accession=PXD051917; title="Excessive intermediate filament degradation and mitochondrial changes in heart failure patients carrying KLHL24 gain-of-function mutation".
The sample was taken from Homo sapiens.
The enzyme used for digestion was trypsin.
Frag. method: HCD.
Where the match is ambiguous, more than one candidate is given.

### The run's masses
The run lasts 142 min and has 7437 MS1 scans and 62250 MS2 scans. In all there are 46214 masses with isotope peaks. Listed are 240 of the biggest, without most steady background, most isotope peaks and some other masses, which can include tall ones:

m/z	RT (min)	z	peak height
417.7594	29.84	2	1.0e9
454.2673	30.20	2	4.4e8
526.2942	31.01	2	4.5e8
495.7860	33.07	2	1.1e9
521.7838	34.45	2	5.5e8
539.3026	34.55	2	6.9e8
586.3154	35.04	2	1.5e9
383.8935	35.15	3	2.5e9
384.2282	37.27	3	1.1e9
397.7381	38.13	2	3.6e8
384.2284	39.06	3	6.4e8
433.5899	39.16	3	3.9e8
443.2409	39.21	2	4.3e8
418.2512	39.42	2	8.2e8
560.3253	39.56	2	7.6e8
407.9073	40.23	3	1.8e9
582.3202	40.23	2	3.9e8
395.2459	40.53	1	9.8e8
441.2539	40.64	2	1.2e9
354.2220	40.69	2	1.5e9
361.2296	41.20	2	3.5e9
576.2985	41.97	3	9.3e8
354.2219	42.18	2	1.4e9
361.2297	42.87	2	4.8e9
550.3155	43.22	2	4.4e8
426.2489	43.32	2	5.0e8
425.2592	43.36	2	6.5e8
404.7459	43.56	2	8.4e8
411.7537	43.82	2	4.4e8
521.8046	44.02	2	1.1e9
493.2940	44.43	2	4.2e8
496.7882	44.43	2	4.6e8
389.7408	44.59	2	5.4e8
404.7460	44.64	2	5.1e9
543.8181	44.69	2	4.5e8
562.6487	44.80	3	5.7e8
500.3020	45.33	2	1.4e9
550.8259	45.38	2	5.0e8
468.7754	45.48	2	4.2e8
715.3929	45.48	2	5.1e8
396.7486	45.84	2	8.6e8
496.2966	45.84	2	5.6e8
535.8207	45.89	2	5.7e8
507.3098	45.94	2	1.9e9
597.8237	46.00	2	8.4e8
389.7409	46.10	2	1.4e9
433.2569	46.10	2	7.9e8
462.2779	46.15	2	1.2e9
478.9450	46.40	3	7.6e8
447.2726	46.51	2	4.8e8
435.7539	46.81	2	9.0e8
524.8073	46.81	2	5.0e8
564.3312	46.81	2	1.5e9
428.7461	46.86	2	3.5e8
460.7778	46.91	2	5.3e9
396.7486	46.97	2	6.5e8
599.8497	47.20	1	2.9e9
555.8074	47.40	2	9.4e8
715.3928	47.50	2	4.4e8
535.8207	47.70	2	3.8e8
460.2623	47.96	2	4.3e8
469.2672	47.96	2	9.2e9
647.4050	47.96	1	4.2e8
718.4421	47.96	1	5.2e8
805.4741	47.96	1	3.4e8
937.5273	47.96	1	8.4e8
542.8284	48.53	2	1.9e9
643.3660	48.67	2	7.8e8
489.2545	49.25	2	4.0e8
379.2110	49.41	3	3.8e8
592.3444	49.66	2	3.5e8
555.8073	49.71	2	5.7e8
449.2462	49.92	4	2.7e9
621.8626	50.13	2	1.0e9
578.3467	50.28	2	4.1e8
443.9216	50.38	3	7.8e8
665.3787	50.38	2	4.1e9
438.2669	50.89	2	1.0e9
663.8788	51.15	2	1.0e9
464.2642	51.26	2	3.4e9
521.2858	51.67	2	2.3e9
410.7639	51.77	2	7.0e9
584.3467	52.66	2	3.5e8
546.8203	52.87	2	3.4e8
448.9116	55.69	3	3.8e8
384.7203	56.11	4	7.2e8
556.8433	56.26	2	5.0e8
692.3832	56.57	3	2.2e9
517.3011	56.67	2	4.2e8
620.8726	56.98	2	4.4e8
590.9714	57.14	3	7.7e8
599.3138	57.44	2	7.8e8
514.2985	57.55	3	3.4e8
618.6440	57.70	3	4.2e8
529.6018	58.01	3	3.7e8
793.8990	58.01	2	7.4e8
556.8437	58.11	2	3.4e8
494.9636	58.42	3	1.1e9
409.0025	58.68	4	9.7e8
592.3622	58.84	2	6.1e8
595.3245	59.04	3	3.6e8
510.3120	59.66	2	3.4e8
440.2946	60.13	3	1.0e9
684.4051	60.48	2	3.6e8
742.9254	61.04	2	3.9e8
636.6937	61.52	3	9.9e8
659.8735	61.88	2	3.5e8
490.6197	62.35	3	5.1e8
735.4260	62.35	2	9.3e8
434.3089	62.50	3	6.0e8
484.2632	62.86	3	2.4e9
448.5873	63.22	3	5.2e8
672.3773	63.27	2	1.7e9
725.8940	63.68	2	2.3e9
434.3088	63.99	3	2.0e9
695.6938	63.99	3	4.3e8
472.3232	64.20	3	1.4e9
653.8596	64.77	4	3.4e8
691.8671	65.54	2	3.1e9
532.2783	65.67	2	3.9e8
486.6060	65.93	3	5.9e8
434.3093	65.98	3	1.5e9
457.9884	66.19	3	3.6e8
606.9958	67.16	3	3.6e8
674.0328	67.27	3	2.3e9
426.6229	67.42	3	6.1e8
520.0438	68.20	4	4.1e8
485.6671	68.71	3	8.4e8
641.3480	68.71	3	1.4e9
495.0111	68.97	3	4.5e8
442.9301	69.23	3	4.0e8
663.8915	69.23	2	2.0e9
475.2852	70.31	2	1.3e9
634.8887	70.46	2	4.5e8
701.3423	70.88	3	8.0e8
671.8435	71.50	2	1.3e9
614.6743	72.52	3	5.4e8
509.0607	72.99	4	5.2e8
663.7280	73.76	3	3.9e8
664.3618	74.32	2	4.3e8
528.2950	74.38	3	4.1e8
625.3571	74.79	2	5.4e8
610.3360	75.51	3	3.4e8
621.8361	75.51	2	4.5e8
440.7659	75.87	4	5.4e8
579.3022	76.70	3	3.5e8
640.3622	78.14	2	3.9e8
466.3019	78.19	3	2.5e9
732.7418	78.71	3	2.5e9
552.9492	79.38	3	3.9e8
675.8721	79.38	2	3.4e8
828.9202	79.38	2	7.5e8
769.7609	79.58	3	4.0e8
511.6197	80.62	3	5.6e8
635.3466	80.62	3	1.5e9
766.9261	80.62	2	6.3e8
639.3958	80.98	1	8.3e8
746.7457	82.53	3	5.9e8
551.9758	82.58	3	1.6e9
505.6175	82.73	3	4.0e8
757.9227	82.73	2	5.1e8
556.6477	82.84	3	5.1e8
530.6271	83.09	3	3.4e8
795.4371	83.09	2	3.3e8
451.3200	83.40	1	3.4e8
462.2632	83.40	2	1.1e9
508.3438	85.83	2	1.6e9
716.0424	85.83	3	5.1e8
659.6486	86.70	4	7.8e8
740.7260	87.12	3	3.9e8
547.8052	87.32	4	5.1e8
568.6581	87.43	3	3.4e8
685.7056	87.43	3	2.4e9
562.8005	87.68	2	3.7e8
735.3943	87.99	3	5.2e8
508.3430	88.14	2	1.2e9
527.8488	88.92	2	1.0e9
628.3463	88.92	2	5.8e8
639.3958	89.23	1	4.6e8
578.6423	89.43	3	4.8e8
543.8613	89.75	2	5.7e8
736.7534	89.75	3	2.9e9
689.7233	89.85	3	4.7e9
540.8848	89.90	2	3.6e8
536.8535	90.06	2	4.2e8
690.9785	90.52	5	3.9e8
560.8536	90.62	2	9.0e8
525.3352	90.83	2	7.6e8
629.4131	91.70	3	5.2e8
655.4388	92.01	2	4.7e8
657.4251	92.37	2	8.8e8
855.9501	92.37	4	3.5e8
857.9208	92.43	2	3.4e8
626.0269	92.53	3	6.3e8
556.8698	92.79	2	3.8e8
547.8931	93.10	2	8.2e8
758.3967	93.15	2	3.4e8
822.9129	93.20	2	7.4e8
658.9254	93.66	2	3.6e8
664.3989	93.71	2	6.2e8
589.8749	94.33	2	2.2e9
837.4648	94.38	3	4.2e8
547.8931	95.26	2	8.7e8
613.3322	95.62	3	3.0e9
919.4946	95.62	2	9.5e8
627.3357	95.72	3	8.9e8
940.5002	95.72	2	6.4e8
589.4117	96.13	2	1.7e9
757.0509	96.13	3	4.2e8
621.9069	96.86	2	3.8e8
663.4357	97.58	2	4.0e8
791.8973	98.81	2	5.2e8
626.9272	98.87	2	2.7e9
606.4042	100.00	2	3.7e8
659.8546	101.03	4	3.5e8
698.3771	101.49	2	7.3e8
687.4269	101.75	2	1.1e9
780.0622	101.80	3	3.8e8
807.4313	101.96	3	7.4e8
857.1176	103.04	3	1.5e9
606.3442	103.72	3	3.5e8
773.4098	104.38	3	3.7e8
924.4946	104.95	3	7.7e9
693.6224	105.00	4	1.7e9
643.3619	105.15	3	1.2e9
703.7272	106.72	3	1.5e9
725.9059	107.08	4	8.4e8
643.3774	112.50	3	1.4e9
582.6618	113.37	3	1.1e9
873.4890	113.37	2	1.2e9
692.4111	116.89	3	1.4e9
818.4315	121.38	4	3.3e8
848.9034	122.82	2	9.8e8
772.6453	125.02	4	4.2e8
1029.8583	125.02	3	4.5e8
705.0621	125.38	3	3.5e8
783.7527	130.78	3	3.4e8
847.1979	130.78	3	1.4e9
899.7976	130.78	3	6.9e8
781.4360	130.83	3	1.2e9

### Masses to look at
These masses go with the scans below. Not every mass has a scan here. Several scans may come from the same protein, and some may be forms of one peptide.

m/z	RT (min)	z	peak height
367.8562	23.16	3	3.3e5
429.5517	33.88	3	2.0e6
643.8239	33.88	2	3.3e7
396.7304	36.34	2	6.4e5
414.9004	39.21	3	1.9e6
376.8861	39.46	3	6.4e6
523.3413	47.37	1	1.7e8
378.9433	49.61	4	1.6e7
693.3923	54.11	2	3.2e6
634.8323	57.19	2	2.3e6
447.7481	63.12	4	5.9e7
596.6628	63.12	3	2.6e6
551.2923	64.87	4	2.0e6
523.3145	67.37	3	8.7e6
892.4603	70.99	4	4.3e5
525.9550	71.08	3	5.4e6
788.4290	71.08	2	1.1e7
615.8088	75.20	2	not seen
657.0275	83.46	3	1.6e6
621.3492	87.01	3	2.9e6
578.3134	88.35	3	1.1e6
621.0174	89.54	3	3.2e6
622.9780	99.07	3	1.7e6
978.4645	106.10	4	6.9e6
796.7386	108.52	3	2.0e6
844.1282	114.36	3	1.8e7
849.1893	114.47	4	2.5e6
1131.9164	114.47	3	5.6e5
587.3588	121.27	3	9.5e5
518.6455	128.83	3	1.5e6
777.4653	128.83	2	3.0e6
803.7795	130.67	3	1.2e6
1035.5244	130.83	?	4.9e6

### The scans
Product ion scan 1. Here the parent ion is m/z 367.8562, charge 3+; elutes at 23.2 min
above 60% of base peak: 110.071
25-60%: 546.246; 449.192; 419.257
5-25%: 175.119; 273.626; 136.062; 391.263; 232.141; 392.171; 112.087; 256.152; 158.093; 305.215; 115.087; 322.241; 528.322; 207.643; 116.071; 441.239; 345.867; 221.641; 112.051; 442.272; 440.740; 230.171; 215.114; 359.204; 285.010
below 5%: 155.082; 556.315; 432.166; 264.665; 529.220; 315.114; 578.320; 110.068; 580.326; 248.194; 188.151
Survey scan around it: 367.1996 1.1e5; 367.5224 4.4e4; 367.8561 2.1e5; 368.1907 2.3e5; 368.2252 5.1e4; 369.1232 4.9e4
Putative peptide: (tmtpro)-NHPGC(cam)GR, 99%
From: Probable E3 ubiquitin-protein ligase HERC1 (HERC1, Q15751)
Fragment annotation: Imm-H at 110.071; y5 at 546.246; y4 at 449.192; b1 at 419.257; y1 at 175.119; y5 2+ at 273.626; a1 at 391.263; y2 at 232.141; y3 at 392.171; Imm-R-NH3 at 112.087; y1-NH3 at 158.093; cleaved tag at 305.215; a2 at 528.322; y2-NH3 at 215.114; int(PG) at 155.082; b2 at 556.315; y4-NH3 at 432.166; y5-NH3 at 529.220; int(PGC(cam)) at 315.114

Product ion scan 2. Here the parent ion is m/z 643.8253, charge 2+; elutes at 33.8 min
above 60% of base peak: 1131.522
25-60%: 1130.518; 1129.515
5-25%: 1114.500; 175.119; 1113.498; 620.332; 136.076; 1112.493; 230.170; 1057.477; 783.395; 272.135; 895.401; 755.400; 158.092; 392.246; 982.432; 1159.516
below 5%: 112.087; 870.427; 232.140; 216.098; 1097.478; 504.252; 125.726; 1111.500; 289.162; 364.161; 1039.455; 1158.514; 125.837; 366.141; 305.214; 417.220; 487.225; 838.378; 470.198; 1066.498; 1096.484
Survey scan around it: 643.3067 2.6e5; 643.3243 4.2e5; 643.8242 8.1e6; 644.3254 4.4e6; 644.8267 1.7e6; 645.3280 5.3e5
Putative peptide: (tmtpro)-SGGGGYSQNR, 99%
From: Heterogeneous nuclear ribonucleoprotein U-like protein 1 (HNRNPUL1, Q9BUJ2)
Fragment annotation: y1 at 175.119; b5 at 620.332; Imm-Y at 136.076; b6 at 783.395; y2-NH3 at 272.135; y9 at 895.401; a6 at 755.400; y1-NH3 at 158.092; b1 at 392.246; Imm-R-NH3 at 112.087; b7 at 870.427; y4 at 504.252; y2 at 289.162; cleaved tag at 305.214; y3 at 417.220; y4-NH3 at 487.225; y8 at 838.378

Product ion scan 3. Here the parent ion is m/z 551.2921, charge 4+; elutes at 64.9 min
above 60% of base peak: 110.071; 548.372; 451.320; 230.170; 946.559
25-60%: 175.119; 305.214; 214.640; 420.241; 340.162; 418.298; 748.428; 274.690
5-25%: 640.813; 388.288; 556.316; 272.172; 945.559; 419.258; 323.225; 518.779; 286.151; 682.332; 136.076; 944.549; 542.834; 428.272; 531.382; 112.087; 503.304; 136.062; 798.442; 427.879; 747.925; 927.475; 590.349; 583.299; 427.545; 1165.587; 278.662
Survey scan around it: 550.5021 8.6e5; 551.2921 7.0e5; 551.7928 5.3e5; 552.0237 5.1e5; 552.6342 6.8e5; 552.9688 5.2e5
Putative peptide: (tmtpro)-NHLEEHTDTC(cam)LPK(tmtpro), 99%
From: DNA-binding protein RFX5 (RFX5, P48382)
Fragment annotation: Imm-H at 110.071; y2 at 548.372; y1 at 451.320; cleaved tag at 305.214; y2 2+ at 274.690; b8 2+ at 640.813; b2 at 556.316; b1 at 419.258; b9-H2O 2+ at 682.332; b4 at 798.442; b8 3+ isotope at 427.879; b7 2+ at 583.299; b8 3+ at 427.545; b7 at 1165.587; b2 2+ at 278.662

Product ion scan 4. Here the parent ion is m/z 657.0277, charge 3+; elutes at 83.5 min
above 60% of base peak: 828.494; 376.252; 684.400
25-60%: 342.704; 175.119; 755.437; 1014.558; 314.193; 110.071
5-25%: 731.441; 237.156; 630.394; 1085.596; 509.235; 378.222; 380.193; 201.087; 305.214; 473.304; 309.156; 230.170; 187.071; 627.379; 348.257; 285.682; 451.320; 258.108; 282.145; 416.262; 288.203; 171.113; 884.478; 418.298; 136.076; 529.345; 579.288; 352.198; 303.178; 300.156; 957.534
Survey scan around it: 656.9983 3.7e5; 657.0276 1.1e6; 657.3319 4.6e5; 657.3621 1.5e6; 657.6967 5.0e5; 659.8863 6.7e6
Putative peptide: (tmtpro)-APPGGAEAGEPTTLLQR, 99%
From: DNA-binding protein RFX5 (RFX5, P48382)
Fragment annotation: y7 at 828.494; b1 at 376.252; b5 at 684.400; y1 at 175.119; b6 at 755.437; y9 at 1014.558; y6 at 731.441; y5 at 630.394; y10 at 1085.596; int(PPGGAE) at 509.235; int(PPGGA) at 380.193; int(AE) at 201.087; cleaved tag at 305.214; b2 at 473.304; int(PPGG) at 309.156; int(GE) at 187.071; b4 at 627.379; a1 at 348.257; int(GAE) at 258.108; int(PTT-H2O) at 282.145; y3 at 416.262; b7 at 884.478; y4 at 529.345; y2 at 303.178; int(PTT) at 300.156; y8 at 957.534

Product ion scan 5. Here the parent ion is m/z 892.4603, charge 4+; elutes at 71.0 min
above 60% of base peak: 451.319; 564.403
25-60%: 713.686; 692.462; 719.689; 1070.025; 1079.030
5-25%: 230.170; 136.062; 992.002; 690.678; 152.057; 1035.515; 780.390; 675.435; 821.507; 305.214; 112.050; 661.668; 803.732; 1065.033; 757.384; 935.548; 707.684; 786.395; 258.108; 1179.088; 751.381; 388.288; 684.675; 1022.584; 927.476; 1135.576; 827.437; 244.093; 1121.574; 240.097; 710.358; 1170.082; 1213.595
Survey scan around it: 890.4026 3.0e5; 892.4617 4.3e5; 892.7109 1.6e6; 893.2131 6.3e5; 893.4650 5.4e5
Putative peptide: (tmtpro)-SK(tmtpro)NEDRGEEEAESSISSTSNEQLK(tmtpro), 99%
From: Zinc finger MYND domain-containing protein 11 (ZMYND11, Q15326)
Fragment annotation: y1 at 451.319; y2 at 564.403; y3 at 692.462; b14 3+ at 719.689; b14-H2O 2+ at 1070.025; b14 2+ at 1079.030; b12 2+ at 992.002; b13 3+ at 690.678; b13 2+ at 1035.515; y3-NH3 at 675.435; y4 at 821.507; cleaved tag at 305.214; b12 3+ at 661.668; b15 3+ at 757.384; y5 at 935.548; b16 3+ at 786.395; int(EQ) at 258.108; b16 2+ at 1179.088; y6 at 1022.584; b11 2+ at 927.476; b15 2+ at 1135.576; b9 2+ at 827.437; int(NE) at 244.093; int(EQ-H2O) at 240.097; b16-H2O 2+ at 1170.082; b17-H2O 2+ at 1213.595

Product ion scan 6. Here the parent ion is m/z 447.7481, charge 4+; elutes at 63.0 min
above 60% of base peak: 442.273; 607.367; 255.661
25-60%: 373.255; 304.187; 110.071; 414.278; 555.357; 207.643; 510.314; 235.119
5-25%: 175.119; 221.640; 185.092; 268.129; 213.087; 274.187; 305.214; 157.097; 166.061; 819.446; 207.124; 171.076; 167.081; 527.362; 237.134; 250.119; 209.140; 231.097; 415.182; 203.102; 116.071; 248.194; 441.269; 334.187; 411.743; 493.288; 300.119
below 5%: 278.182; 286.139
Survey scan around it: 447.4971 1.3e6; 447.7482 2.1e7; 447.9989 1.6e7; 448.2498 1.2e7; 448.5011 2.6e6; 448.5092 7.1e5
Putative peptide: (tmtpro)-HLPSTEPDPHVVR, 99%
From: Heterogeneous nuclear ribonucleoprotein U-like protein 1 (HNRNPUL1, Q9BUJ2)
Fragment annotation: b1 at 442.273; y5 at 607.367; y4 2+ at 255.661; y3 at 373.255; y5 2+ at 304.187; Imm-H at 110.071; a1 at 414.278; b2 at 555.357; y4 at 510.314; int(PH) at 235.119; y1 at 175.119; b1 2+ at 221.640; int(PS) at 185.092; int(PST-H2O) at 268.129; int(PD) at 213.087; y2 at 274.187; cleaved tag at 305.214; int(PS-CO) at 157.097; y7 at 819.446; int(PH-CO) at 207.124; int(PS-H2O) at 167.081; a2 at 527.362; int(HV) at 237.134; int(HV-CO) at 209.140; int(TE) at 231.097; int(PSTE) at 415.182; int(TE-CO) at 203.102; int(PHV) at 334.187; b5-H2O 2+ at 411.743; y4-NH3 at 493.288; b2 2+ at 278.182; int(PST) at 286.139

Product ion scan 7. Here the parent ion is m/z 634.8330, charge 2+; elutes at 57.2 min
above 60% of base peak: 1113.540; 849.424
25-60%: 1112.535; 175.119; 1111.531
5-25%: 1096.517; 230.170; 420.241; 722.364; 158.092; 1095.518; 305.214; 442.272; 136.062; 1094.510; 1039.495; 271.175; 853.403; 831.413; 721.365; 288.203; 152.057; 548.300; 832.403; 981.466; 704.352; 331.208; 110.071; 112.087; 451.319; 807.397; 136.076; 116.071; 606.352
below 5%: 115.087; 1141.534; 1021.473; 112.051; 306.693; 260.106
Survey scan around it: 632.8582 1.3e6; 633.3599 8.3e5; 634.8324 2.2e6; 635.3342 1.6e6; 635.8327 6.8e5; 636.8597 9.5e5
Putative peptide: (tmtpro)-DQSSMQLR, 99%
From: Probable phospholipid-transporting ATPase IIA (ATP9A, O75110)
Fragment annotation: y7 at 849.424; y1 at 175.119; b1 at 420.241; b4 at 722.364; y1-NH3 at 158.092; cleaved tag at 305.214; y2-NH3 at 271.175; b5 at 853.403; y7-H2O at 831.413; y6 at 721.365; y2 at 288.203; b2 at 548.300; y7-NH3 at 832.403; b6 at 981.466; b4-H2O at 704.352; Imm-R-NH3 at 112.087

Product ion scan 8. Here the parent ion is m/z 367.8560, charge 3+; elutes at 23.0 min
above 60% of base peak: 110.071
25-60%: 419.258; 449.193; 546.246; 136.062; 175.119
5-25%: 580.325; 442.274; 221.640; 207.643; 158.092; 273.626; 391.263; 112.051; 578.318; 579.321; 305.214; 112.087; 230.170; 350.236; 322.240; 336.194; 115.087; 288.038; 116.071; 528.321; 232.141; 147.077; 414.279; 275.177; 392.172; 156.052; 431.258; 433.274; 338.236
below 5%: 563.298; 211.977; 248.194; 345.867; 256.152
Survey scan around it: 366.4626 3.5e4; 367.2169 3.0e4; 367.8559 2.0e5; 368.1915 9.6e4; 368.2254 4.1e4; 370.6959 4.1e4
The same precursor as scan 1 and at about the same time. Recurring here: that scan's b1, y1, y2, y3, y4, y5 and y5 2+.
Putative peptide: (tmtpro)-NHPGC(cam)GR, 99%
From: Probable E3 ubiquitin-protein ligase HERC1 (HERC1, Q15751)
Fragment annotation: Imm-H at 110.071; b1 at 419.258; y4 at 449.193; y5 at 546.246; y1 at 175.119; y1-NH3 at 158.092; y5 2+ at 273.626; a1 at 391.263; cleaved tag at 305.214; Imm-R-NH3 at 112.087; a2 at 528.321; y2 at 232.141; y3 at 392.172

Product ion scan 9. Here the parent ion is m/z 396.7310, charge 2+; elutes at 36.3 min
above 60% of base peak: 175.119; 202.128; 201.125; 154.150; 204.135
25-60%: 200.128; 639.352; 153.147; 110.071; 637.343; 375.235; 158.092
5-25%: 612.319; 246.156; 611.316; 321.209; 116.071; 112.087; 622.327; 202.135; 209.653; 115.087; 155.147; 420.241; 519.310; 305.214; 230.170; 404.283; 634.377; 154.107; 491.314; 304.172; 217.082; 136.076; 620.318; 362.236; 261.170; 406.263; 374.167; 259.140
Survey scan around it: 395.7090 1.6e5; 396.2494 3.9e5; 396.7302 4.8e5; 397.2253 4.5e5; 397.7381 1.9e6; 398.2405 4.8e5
Putative peptide: unidentified

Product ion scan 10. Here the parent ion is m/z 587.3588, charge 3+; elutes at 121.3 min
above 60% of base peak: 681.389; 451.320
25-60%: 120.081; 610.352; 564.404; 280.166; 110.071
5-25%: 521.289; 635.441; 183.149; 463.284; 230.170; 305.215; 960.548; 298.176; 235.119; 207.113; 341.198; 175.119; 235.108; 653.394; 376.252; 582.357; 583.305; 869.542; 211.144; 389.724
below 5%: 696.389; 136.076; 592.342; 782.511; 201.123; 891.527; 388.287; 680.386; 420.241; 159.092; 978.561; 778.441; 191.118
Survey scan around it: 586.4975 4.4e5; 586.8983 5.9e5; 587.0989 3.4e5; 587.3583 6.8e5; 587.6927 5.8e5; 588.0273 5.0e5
Putative peptide: (tmtpro)-ASFAPISFAIK(tmtpro), 99%
From: Splicing factor, suppressor of white-apricot homolog (SFSWAP, Q12872)
Fragment annotation: b4 at 681.389; y1 at 451.320; Imm-F at 120.081; b3 at 610.352; y2 at 564.404; int(PIS-H2O) at 280.166; y3 at 635.441; int(PI-CO) at 183.149; b2 at 463.284; cleaved tag at 305.215; b7-H2O at 960.548; int(PIS) at 298.176; int(SF-CO) at 207.113; int(SF) at 235.108; a4 at 653.394; b1 at 376.252; a3 at 582.357; y5 at 869.542; int(PI) at 211.144; b3-H2O at 592.342; y4 at 782.511; int(IS) at 201.123; b6 at 891.527; b7 at 978.561; b5 at 778.441

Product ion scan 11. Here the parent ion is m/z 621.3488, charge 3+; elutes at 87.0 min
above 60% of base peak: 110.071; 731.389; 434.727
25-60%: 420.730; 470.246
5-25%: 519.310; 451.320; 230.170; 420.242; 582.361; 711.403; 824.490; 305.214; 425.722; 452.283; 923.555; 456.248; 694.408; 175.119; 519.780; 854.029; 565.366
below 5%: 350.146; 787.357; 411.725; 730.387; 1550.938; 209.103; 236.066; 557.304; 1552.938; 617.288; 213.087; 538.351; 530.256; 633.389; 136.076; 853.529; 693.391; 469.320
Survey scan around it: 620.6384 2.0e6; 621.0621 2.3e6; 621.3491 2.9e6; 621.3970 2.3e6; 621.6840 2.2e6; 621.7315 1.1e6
Putative peptide: (tmtpro)-DVPDHAVLEMK(tmtpro), 99%
From: Heterogeneous nuclear ribonucleoprotein U-like protein 1 (HNRNPUL1, Q9BUJ2)
Fragment annotation: Imm-H at 110.071; b4 at 731.389; b5 2+ at 434.727; b6 2+ at 470.246; b2 at 519.310; y1 at 451.320; b1 at 420.242; y2 at 582.361; y3 at 711.403; y4 at 824.490; cleaved tag at 305.214; b5-H2O 2+ at 425.722; y5 at 923.555; b7 2+ at 519.780; int(PDH) at 350.146; int(HA) at 209.103; int(PD) at 213.087; y3-H2O at 693.391

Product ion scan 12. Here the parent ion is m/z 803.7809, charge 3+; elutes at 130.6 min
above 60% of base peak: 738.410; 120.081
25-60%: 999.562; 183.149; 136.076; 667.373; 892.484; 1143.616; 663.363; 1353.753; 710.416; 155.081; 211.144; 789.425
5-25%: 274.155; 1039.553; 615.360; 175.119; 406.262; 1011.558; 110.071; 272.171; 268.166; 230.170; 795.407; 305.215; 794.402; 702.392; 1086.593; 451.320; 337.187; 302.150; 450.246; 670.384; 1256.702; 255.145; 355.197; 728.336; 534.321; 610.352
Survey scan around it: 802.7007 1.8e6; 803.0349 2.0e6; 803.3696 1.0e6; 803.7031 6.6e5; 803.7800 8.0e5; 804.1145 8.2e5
Putative peptide: (tmtpro)-SYSFPTRPIPRLSQSDPR with an M+1 precursor, 75%
From: Hypoxia-inducible factor 1-alpha inhibitor (HIF1AN, Q9NWT6), if the peptide is right
Fragment annotation: Imm-F at 120.081; Imm-Y at 136.076; b7 at 1143.616; b9 at 1353.753; y1 at 175.119; b15 2+ at 1011.558; y2 at 272.171; cleaved tag at 305.215; y12-H2O 2+ at 702.392; y2-NH3 at 255.145

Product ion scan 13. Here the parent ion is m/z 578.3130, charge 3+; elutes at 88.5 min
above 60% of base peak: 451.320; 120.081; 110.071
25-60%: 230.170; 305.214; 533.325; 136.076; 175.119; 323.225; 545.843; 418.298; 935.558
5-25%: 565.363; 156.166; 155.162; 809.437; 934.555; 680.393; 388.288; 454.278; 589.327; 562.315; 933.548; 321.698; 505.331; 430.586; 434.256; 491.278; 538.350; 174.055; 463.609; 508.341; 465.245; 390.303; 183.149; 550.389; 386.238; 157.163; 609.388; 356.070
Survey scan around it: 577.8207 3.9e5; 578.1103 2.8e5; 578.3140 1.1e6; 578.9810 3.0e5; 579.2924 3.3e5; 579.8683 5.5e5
Putative peptide: (tmtpro)-LDFEETENK(tmtpro), 99%
From: Bromodomain-containing protein 8 (BRD8, Q9H0E9)
Fragment annotation: y1 at 451.320; Imm-F at 120.081; cleaved tag at 305.214; b2 at 533.325; b1 at 418.298; y2 at 565.363; b4 at 809.437; b3 at 680.393; a2 at 505.331; a1 at 390.303

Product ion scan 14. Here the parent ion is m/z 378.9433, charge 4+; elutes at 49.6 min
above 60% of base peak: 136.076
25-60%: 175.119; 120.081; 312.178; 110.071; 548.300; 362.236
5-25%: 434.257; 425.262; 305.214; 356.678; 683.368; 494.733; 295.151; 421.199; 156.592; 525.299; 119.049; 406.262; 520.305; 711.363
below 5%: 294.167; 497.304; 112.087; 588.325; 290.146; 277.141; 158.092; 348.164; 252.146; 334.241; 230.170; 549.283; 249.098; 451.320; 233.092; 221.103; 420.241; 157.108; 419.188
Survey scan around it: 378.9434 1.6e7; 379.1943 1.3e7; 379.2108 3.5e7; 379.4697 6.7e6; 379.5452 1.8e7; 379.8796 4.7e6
Putative peptide: (tmtpro)-GYFEHREDR, 99%
From: Heterogeneous nuclear ribonucleoprotein U-like protein 1 (HNRNPUL1, Q9BUJ2)
Fragment annotation: Imm-Y at 136.076; y1 at 175.119; Imm-F at 120.081; Imm-H at 110.071; b1 at 362.236; cleaved tag at 305.214; y5 2+ at 356.678; y7 2+ at 494.733; y6 2+ at 421.199; b2 at 525.299; int(HR) at 294.167; a2 at 497.304; Imm-R-NH3 at 112.087; y2 at 290.146; y1-NH3 at 158.092; y5-NH3 2+ at 348.164; a1 at 334.241; y1-H2O at 157.108; y3 at 419.188

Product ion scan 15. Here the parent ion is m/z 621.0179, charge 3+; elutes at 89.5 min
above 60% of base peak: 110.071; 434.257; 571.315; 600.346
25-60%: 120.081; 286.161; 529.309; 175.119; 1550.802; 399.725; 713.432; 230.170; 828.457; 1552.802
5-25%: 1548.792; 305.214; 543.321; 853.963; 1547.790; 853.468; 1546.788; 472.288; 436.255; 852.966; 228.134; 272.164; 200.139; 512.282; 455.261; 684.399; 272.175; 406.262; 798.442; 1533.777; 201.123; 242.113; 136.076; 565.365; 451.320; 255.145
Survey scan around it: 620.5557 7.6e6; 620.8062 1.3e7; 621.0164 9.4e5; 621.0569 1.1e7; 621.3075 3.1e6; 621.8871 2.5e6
Putative peptide: (tmtpro)-MANFQNFK(tmtpro)PR, 90%
From: Hypoxia-inducible factor 1-alpha inhibitor (HIF1AN, Q9NWT6)
Fragment annotation: Imm-F at 120.081; y1 at 175.119; cleaved tag at 305.214; b1 at 436.255; y2 at 272.175; y2-NH3 at 255.145

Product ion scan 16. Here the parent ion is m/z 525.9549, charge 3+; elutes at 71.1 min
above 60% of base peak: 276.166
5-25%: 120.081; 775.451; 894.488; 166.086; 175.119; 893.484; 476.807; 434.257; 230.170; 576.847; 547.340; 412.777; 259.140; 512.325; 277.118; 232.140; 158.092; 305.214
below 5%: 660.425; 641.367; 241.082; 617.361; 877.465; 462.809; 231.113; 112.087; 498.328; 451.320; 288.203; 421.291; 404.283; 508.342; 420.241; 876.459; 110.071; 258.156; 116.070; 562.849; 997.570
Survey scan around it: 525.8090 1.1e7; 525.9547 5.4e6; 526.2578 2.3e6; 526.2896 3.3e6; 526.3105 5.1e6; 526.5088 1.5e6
Putative peptide: (tmtpro)-SK(tmtpro)QAEEEF, 99%
From: Threonine--tRNA ligase 1, cytoplasmic (TARS1, P26639)
Fragment annotation: Imm-F at 120.081; y1 at 166.086; b3 2+ at 476.807; b5 2+ at 576.847; b2 2+ at 412.777; b4 2+ at 512.325; y2-H2O at 277.118; cleaved tag at 305.214; b6 2+ at 641.367

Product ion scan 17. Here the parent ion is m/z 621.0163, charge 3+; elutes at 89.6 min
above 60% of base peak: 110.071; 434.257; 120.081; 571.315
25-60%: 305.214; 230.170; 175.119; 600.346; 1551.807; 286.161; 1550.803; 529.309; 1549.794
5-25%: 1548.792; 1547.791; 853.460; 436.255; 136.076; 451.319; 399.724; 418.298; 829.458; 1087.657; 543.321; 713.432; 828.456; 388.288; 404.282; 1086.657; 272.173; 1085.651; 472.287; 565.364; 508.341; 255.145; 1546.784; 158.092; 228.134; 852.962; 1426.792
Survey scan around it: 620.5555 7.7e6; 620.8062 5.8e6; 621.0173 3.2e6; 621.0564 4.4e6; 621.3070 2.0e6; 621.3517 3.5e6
The same precursor as scan 15 and at about the same time. Shared peaks include that scan's b1, y1 and y2.
Putative peptide: (tmtpro)-MANFQNFK(tmtpro)PR, 90%
From: Hypoxia-inducible factor 1-alpha inhibitor (HIF1AN, Q9NWT6)
Fragment annotation: Imm-F at 120.081; cleaved tag at 305.214; y1 at 175.119; b1 at 436.255; y2 at 272.173; y2-NH3 at 255.145; y1-NH3 at 158.092

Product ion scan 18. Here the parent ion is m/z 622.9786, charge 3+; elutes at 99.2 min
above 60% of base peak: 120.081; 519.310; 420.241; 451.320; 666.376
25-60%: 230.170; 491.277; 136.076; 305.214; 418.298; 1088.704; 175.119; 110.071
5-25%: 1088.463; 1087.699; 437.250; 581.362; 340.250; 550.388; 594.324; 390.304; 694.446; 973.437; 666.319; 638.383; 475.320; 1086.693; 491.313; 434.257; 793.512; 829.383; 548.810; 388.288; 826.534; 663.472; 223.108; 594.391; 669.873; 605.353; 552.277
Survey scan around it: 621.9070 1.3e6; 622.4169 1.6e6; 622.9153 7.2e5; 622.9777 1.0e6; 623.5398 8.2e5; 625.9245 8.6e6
Putative peptide: (tmtpro)-DVFLN(deam)GSYNDYVR, 90%
From: YTH domain-containing protein 1 (YTHDC1, Q96MU7)
Fragment annotation: Imm-F at 120.081; b2 at 519.310; b1 at 420.241; b3 at 666.376; Imm-Y at 136.076; cleaved tag at 305.214; y1 at 175.119; y9 at 1088.463; y3 at 437.250; y8 at 973.437; y5 at 666.319; a3 at 638.383; a2 at 491.313; y6 at 829.383; y4 at 552.277

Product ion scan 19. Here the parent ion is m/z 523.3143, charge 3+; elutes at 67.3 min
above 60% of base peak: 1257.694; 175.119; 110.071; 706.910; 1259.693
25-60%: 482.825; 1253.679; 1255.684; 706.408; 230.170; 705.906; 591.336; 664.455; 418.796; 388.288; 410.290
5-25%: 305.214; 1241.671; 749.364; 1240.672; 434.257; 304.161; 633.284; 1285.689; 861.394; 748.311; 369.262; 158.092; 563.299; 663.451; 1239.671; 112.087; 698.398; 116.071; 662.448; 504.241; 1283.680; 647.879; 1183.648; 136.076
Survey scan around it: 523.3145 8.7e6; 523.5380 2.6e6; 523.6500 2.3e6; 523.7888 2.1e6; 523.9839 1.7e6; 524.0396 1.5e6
Putative peptide: (tmtpro)-EEADK(tmtpro)LVR, 99%
From: Heterogeneous nuclear ribonucleoprotein U-like protein 1 (HNRNPUL1, Q9BUJ2)
Fragment annotation: y1 at 175.119; b5 2+ at 591.336; y4 2+ at 410.290; cleaved tag at 305.214; b4 at 749.364; b1 at 434.257; y3-H2O at 369.262; y1-NH3 at 158.092; b2 at 563.299; Imm-R-NH3 at 112.087; b6 2+ at 647.879

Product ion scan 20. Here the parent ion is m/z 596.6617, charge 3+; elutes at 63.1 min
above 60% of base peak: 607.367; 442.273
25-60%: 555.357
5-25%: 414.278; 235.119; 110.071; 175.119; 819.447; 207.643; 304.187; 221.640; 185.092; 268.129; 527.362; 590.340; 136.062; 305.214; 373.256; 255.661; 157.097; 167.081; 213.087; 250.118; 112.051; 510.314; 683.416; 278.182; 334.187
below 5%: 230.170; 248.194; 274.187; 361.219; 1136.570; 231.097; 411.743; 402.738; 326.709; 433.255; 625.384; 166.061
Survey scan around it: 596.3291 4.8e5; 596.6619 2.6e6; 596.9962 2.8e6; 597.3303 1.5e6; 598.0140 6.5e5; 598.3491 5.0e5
The same neutral mass as scan 6, at another charge and at about the same time. Shared peaks include scan 6's y1, y2, y3, y4, y4 2+, y5, y5 2+ and y7.
Putative peptide: (tmtpro)-HLPSTEPDPHVVR, 99%
From: Heterogeneous nuclear ribonucleoprotein U-like protein 1 (HNRNPUL1, Q9BUJ2)
Fragment annotation: y5 at 607.367; b1 at 442.273; b2 at 555.357; a1 at 414.278; int(PH) at 235.119; Imm-H at 110.071; y1 at 175.119; y7 at 819.447; y5 2+ at 304.187; b1 2+ at 221.640; int(PS) at 185.092; a2 at 527.362; y5-NH3 at 590.340; cleaved tag at 305.214; y3 at 373.256; y4 2+ at 255.661; int(PS-CO) at 157.097; int(PS-H2O) at 167.081; int(PD) at 213.087; y4 at 510.314; b2 2+ at 278.182; int(PHV) at 334.187; y2 at 274.187; b4-H2O 2+ at 361.219; y10 at 1136.570; int(TE) at 231.097; b5-H2O 2+ at 411.743; b3 2+ at 326.709; int(PHVV) at 433.255

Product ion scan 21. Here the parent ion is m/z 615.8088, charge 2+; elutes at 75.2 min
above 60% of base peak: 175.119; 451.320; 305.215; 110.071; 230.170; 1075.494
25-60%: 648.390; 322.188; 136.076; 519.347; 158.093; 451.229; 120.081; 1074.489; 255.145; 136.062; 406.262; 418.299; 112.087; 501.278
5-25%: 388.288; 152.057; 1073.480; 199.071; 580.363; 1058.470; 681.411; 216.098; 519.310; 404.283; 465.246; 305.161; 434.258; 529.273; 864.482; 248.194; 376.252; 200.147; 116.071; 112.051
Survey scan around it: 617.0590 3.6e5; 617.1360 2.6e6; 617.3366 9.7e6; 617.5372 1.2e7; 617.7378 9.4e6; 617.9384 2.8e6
Putative peptide: (tmtpro)-C(cam)LSDEFR, 90%
From: Zinc finger MYND domain-containing protein 11 (ZMYND11, Q15326)
Fragment annotation: y1 at 175.119; cleaved tag at 305.215; y2 at 322.188; y1-NH3 at 158.093; y3 at 451.229; Imm-F at 120.081; Imm-R-NH3 at 112.087; b1 at 465.246; y2-NH3 at 305.161

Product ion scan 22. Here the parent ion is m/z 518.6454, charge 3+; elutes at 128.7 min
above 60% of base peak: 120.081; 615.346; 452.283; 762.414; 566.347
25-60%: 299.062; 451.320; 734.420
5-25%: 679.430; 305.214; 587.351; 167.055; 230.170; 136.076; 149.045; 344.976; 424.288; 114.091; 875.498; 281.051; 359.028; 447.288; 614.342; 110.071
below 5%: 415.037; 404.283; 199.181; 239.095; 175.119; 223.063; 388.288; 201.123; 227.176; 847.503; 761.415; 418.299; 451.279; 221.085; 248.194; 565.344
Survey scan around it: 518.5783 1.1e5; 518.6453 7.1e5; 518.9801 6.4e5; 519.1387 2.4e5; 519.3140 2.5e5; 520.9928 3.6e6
Putative peptide: (tmtpro)-FYFLLDK(tmtpro), 98%
From: Transmembrane protein 223 (TMEM223, A0PJW6)
Fragment annotation: Imm-F at 120.081; b2 at 615.346; b1 at 452.283; b3 at 762.414; y2 at 566.347; y1 at 451.320; a3 at 734.420; y3 at 679.430; cleaved tag at 305.214; a2 at 587.351; Imm-Y at 136.076; a1 at 424.288; b4 at 875.498; int(LL-CO) at 199.181; int(LL) at 227.176; a4 at 847.503

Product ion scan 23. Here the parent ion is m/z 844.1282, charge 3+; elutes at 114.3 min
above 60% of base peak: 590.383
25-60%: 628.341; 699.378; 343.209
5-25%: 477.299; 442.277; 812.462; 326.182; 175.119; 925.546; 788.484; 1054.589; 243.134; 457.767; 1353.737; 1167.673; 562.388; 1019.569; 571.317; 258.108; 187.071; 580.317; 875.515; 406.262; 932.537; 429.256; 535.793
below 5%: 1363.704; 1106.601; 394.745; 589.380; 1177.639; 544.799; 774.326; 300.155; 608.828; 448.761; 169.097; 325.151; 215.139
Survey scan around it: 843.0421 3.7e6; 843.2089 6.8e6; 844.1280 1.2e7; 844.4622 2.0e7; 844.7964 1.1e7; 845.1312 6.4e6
Putative peptide: (tmtpro)-TALPTSGSSAGELELLAGEVPAR, 99%
From: Epsin-1 (EPN1, Q9Y6I3)
Fragment annotation: b3 at 590.383; y6 at 628.341; y7 at 699.378; y3 at 343.209; b2 at 477.299; y4 at 442.277; y8 at 812.462; y3-NH3 at 326.182; y1 at 175.119; y9 at 925.546; b5 at 788.484; y10 at 1054.589; int(EL) at 243.134; y13 at 1353.737; y11 at 1167.673; a3 at 562.388; b8 at 1019.569; y5 at 571.317; int(AGE) at 258.108; int(GE) at 187.071; b6 at 875.515; b1 at 406.262; b7 at 932.537; b12 at 1363.704; b9 at 1106.601; b10 at 1177.639; int(GEL) at 300.155; int(PA) at 169.097; int(EL-CO) at 215.139

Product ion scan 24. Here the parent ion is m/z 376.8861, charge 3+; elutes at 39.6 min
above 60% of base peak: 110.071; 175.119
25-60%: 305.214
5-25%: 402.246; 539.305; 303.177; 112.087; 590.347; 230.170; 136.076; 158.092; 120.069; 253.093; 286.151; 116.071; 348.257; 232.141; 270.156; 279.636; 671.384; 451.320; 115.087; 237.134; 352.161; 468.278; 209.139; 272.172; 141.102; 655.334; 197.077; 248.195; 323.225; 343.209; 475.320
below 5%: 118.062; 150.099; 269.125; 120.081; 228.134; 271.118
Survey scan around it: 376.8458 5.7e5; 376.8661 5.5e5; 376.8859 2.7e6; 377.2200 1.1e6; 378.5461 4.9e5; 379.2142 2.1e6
Putative peptide: (tmtpro)-AVDHVQR, 99%
From: Tetraspanin-7 (TSPAN7, P41732)
Fragment annotation: Imm-H at 110.071; y1 at 175.119; cleaved tag at 305.214; y3 at 402.246; y4 at 539.305; y2 at 303.177; Imm-R-NH3 at 112.087; b3 at 590.347; y1-NH3 at 158.092; int(DH) at 253.093; y2-NH3 at 286.151; a1 at 348.257; y4 2+ at 270.156; int(HV) at 237.134; int(VDH) at 352.161; int(HV-CO) at 209.139; b2 at 475.320; int(VQ) at 228.134

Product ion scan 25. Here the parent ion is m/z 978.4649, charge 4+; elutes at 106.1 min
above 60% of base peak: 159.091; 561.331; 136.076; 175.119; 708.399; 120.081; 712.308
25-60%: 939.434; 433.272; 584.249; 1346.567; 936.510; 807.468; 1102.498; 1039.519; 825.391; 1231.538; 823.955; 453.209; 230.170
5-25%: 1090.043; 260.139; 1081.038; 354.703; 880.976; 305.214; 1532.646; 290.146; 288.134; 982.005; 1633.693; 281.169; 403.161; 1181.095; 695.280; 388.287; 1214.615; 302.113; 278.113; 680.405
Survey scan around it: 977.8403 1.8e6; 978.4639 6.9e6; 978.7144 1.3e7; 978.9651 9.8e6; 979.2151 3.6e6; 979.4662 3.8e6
Putative peptide: (tmtpro)-QQFVEYDK(tmtpro)NSDDTVTWDEYNIQMYDR, 99%
From: Reticulocalbin-2 (RCN2, Q14257)
Fragment annotation: Imm-W at 159.091; b2 at 561.331; Imm-Y at 136.076; y1 at 175.119; b3 at 708.399; Imm-F at 120.081; y5 at 712.308; y7 at 939.434; b1 at 433.272; y4 at 584.249; y10 at 1346.567; b5 at 936.510; b4 at 807.468; y8 at 1102.498; b12 2+ at 1039.519; y6 at 825.391; y9 at 1231.538; b8 2+ at 823.955; y3 at 453.209; b13 2+ at 1090.043; int(TW-CO) at 260.139; b13-H2O 2+ at 1081.038; b9 2+ at 880.976; cleaved tag at 305.214; y11 at 1532.646; y2 at 290.146; int(TW) at 288.134; b11 2+ at 982.005; y12 at 1633.693; int(TWD) at 403.161; b15-H2O 2+ at 1181.095; y5-NH3 at 695.280; int(WD) at 302.113; int(YN) at 278.113; a3 at 680.405

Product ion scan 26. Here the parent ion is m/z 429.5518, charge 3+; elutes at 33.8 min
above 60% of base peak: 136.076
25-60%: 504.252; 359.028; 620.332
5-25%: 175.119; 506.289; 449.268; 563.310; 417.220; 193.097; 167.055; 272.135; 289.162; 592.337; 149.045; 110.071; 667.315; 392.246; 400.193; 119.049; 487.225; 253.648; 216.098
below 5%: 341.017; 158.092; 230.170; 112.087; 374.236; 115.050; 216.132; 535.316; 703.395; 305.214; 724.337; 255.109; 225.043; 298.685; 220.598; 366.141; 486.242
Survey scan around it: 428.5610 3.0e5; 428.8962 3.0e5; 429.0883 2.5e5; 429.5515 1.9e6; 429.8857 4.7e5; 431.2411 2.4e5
The same neutral mass as scan 2, in a different charge state and at about the same time. Recurring here: that scan's b1, b5, y1, y2, y3 and y4.
Putative peptide: (tmtpro)-SGGGGYSQNR, 99%
From: Heterogeneous nuclear ribonucleoprotein U-like protein 1 (HNRNPUL1, Q9BUJ2)
Fragment annotation: Imm-Y at 136.076; y4 at 504.252; b5 at 620.332; y1 at 175.119; b3 at 506.289; b2 at 449.268; b4 at 563.310; y3 at 417.220; y2-NH3 at 272.135; y2 at 289.162; a5 at 592.337; y5 at 667.315; b1 at 392.246; y3-NH3 at 400.193; y4-NH3 at 487.225; int(SQ) at 216.098; y1-NH3 at 158.092; Imm-R-NH3 at 112.087; int(GG) at 115.050; a4 at 535.316; cleaved tag at 305.214; y6 at 724.337; y4-H2O at 486.242

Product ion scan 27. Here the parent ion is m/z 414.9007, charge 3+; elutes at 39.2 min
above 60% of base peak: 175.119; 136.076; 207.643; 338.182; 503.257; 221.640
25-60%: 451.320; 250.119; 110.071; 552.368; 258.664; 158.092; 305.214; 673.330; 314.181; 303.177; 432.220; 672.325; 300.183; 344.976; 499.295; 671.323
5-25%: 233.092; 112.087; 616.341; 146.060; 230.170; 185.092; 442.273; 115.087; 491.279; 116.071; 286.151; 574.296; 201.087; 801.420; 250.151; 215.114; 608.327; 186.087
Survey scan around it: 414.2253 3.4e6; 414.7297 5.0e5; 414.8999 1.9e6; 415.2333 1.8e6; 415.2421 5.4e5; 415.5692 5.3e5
Putative peptide: (tmtpro)-HGQLAEAGR, 99%
From: Probable E3 ubiquitin-protein ligase HERC1 (HERC1, Q15751)
Fragment annotation: y1 at 175.119; y5 at 503.257; b1 2+ at 221.640; Imm-H at 110.071; y1-NH3 at 158.092; cleaved tag at 305.214; b3 2+ at 314.181; y3 at 303.177; y4 at 432.220; b2 at 499.295; Imm-R-NH3 at 112.087; y6 at 616.341; b1 at 442.273; y3-NH3 at 286.151; y8 at 801.420; b2 2+ at 250.151; y2-NH3 at 215.114

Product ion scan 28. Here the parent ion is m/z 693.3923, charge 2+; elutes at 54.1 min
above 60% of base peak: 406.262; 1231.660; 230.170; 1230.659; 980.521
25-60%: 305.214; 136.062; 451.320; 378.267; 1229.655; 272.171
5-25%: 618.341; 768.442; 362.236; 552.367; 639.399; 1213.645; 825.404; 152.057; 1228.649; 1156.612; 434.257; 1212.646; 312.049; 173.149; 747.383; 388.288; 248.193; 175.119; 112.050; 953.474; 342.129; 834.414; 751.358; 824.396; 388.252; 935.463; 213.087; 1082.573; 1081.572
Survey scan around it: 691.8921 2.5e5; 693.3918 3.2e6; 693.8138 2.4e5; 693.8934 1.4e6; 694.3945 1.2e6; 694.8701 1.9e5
Putative peptide: (tmtpro)-TPDESTK(tmtpro), 99%
From: Ankyrin repeat and LEM domain-containing protein 2 (ANKLE2, Q86XL3)
Fragment annotation: b1 at 406.262; y6 at 980.521; cleaved tag at 305.214; y1 at 451.320; a1 at 378.267; b3 at 618.341; y4 at 768.442; y2 at 552.367; y3 at 639.399; b4 at 747.383; int(PDE) at 342.129; b5 at 834.414; b6 at 935.463

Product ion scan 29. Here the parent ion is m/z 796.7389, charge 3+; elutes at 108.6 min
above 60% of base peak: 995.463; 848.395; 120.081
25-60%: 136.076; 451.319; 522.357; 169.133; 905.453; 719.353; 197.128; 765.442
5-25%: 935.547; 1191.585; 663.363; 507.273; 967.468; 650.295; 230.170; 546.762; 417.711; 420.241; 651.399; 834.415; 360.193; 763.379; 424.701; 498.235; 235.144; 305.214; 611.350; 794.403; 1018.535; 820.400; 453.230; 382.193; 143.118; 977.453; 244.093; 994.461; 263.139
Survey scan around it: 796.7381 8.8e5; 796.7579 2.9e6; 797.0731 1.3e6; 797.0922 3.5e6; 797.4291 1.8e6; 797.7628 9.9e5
Putative peptide: (tmtpro)-DDDIAALVVDNGSGMC(cam)K(tmtpro), 99%
From: Actin, cytoplasmic 1 (ACTB, P60709)
Fragment annotation: y1 at 451.319; b6 at 905.453; a2 at 507.273; b3 at 650.295; b1 at 420.241; b5 at 834.415; b4 at 763.379; cleaved tag at 305.214; y2 at 611.350; b7 at 1018.535
Probably co-isolated: (tmtpro)-DSPDEFPVYVGINEAK(tmtpro)/3 at m/z 796.76, with y2 at 522.357; y3 at 651.399; b4 at 719.353; y4 at 765.442; b5 at 848.395; y6 at 935.547; b6 at 995.463; b8 at 1191.585

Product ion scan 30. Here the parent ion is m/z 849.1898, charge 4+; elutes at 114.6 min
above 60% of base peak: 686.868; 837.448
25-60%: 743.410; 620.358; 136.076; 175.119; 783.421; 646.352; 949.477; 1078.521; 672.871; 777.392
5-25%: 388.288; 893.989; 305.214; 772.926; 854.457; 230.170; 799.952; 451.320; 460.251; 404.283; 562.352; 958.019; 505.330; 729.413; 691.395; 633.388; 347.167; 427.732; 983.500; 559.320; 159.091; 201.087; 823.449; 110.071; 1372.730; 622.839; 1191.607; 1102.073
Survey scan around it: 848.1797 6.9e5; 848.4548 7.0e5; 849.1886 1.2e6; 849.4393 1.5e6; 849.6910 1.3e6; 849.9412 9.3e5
Putative peptide: (tmtpro)-VTDYAEEK(tmtpro)EIQSSNLETAMSVIGDR, 99%
From: Huntingtin-interacting protein K (HYPK, Q9NX55)
Fragment annotation: b9 2+ at 837.448; b3 at 620.358; Imm-Y at 136.076; y1 at 175.119; b4 at 783.421; y6 at 646.352; y9 at 949.477; y10 at 1078.521; y7 at 777.392; b10 2+ at 893.989; cleaved tag at 305.214; b8 2+ at 772.926; b5 at 854.457; y4 at 460.251; b1 at 404.283; int(EK(tmtpro)) at 562.352; b11 2+ at 958.019; b2 at 505.330; int(EEK(tmtpro)) at 691.395; y3 at 347.167; b6 at 983.500; y5 at 559.320; int(AE) at 201.087; y11 at 1191.607; b14 2+ at 1102.073

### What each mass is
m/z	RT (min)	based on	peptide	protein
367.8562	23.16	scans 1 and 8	(tmtpro)-NHPGC(cam)GR	HERC1
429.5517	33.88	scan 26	(tmtpro)-SGGGGYSQNR	HNRNPUL1
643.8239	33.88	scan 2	(tmtpro)-SGGGGYSQNR	HNRNPUL1
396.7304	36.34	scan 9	unknown	-
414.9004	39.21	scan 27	(tmtpro)-HGQLAEAGR	HERC1
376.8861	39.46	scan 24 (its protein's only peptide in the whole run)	(tmtpro)-AVDHVQR	TSPAN7 (rests on one peptide)
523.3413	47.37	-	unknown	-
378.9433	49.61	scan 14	(tmtpro)-GYFEHREDR	HNRNPUL1
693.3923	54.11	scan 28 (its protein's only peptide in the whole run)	(tmtpro)-TPDESTK(tmtpro)	ANKLE2 (rests on one peptide)
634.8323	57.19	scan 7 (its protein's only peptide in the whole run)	(tmtpro)-DQSSMQLR	ATP9A (rests on one peptide)
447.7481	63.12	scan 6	(tmtpro)-HLPSTEPDPHVVR	HNRNPUL1
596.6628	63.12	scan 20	(tmtpro)-HLPSTEPDPHVVR	HNRNPUL1
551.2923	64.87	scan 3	(tmtpro)-NHLEEHTDTC(cam)LPK(tmtpro)	RFX5
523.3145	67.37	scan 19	(tmtpro)-EEADK(tmtpro)LVR	HNRNPUL1
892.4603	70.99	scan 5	(tmtpro)-SK(tmtpro)NEDRGEEEAESSISSTSNEQLK(tmtpro)	ZMYND11
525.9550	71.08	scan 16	(tmtpro)-SK(tmtpro)QAEEEF	TARS1
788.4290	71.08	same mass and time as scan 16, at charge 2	(tmtpro)-SK(tmtpro)QAEEEF	TARS1
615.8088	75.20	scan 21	(tmtpro)-C(cam)LSDEFR	ZMYND11
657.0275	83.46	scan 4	(tmtpro)-APPGGAEAGEPTTLLQR	RFX5
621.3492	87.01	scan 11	(tmtpro)-DVPDHAVLEMK(tmtpro)	HNRNPUL1
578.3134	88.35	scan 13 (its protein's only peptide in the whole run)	(tmtpro)-LDFEETENK(tmtpro)	BRD8 (rests on one peptide)
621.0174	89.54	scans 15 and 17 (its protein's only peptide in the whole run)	(tmtpro)-MANFQNFK(tmtpro)PR	HIF1AN (rests on one peptide)
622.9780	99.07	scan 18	(tmtpro)-DVFLN(deam)GSYNDYVR	YTHDC1
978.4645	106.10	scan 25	(tmtpro)-QQFVEYDK(tmtpro)NSDDTVTWDEYNIQMYDR	RCN2
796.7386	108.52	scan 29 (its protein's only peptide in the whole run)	(tmtpro)-DDDIAALVVDNGSGMC(cam)K(tmtpro)	ACTB (rests on one peptide)
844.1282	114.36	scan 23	(tmtpro)-TALPTSGSSAGELELLAGEVPAR	EPN1
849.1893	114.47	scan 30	(tmtpro)-VTDYAEEK(tmtpro)EIQSSNLETAMSVIGDR	HYPK
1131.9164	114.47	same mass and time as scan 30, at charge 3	(tmtpro)-VTDYAEEK(tmtpro)EIQSSNLETAMSVIGDR	HYPK
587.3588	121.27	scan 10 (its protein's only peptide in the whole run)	(tmtpro)-ASFAPISFAIK(tmtpro)	SFSWAP (rests on one peptide)
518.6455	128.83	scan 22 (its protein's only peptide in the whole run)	(tmtpro)-FYFLLDK(tmtpro)	TMEM223 (rests on one peptide)
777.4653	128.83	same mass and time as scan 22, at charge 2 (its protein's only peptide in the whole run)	(tmtpro)-FYFLLDK(tmtpro)	TMEM223 (rests on one peptide)
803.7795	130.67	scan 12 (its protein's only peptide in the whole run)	(tmtpro)-SYSFPTRPIPRLSQSDPR with an M+1 precursor (uncertain)	HIF1AN, if the peptide is right (rests on one peptide)
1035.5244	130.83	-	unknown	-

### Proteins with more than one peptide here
- Scans 1, 8 and 27: 2 peptides of Probable E3 ubiquitin-protein ligase HERC1 (HERC1, Q15751). These scans cover residues 2998-3004 and 4007-4015 of its 4861 residues.
- Scans 2, 6, 11, 14, 19, 20 and 26: 5 peptides of Heterogeneous nuclear ribonucleoprotein U-like protein 1 (HNRNPUL1, Q9BUJ2). These scans cover residues 182-190, 271-283, 552-562, 585-592 and 662-671 of its 856 residues.
- Scans 3 and 4: 2 peptides of DNA-binding protein RFX5 (RFX5, P48382). These scans cover residues 17-33 and 98-110 of its 616 residues.
- Scans 5 and 21: 2 peptides of Zinc finger MYND domain-containing protein 11 (ZMYND11, Q15326). These scans cover residues 126-132 and 365-388 of its 602 residues.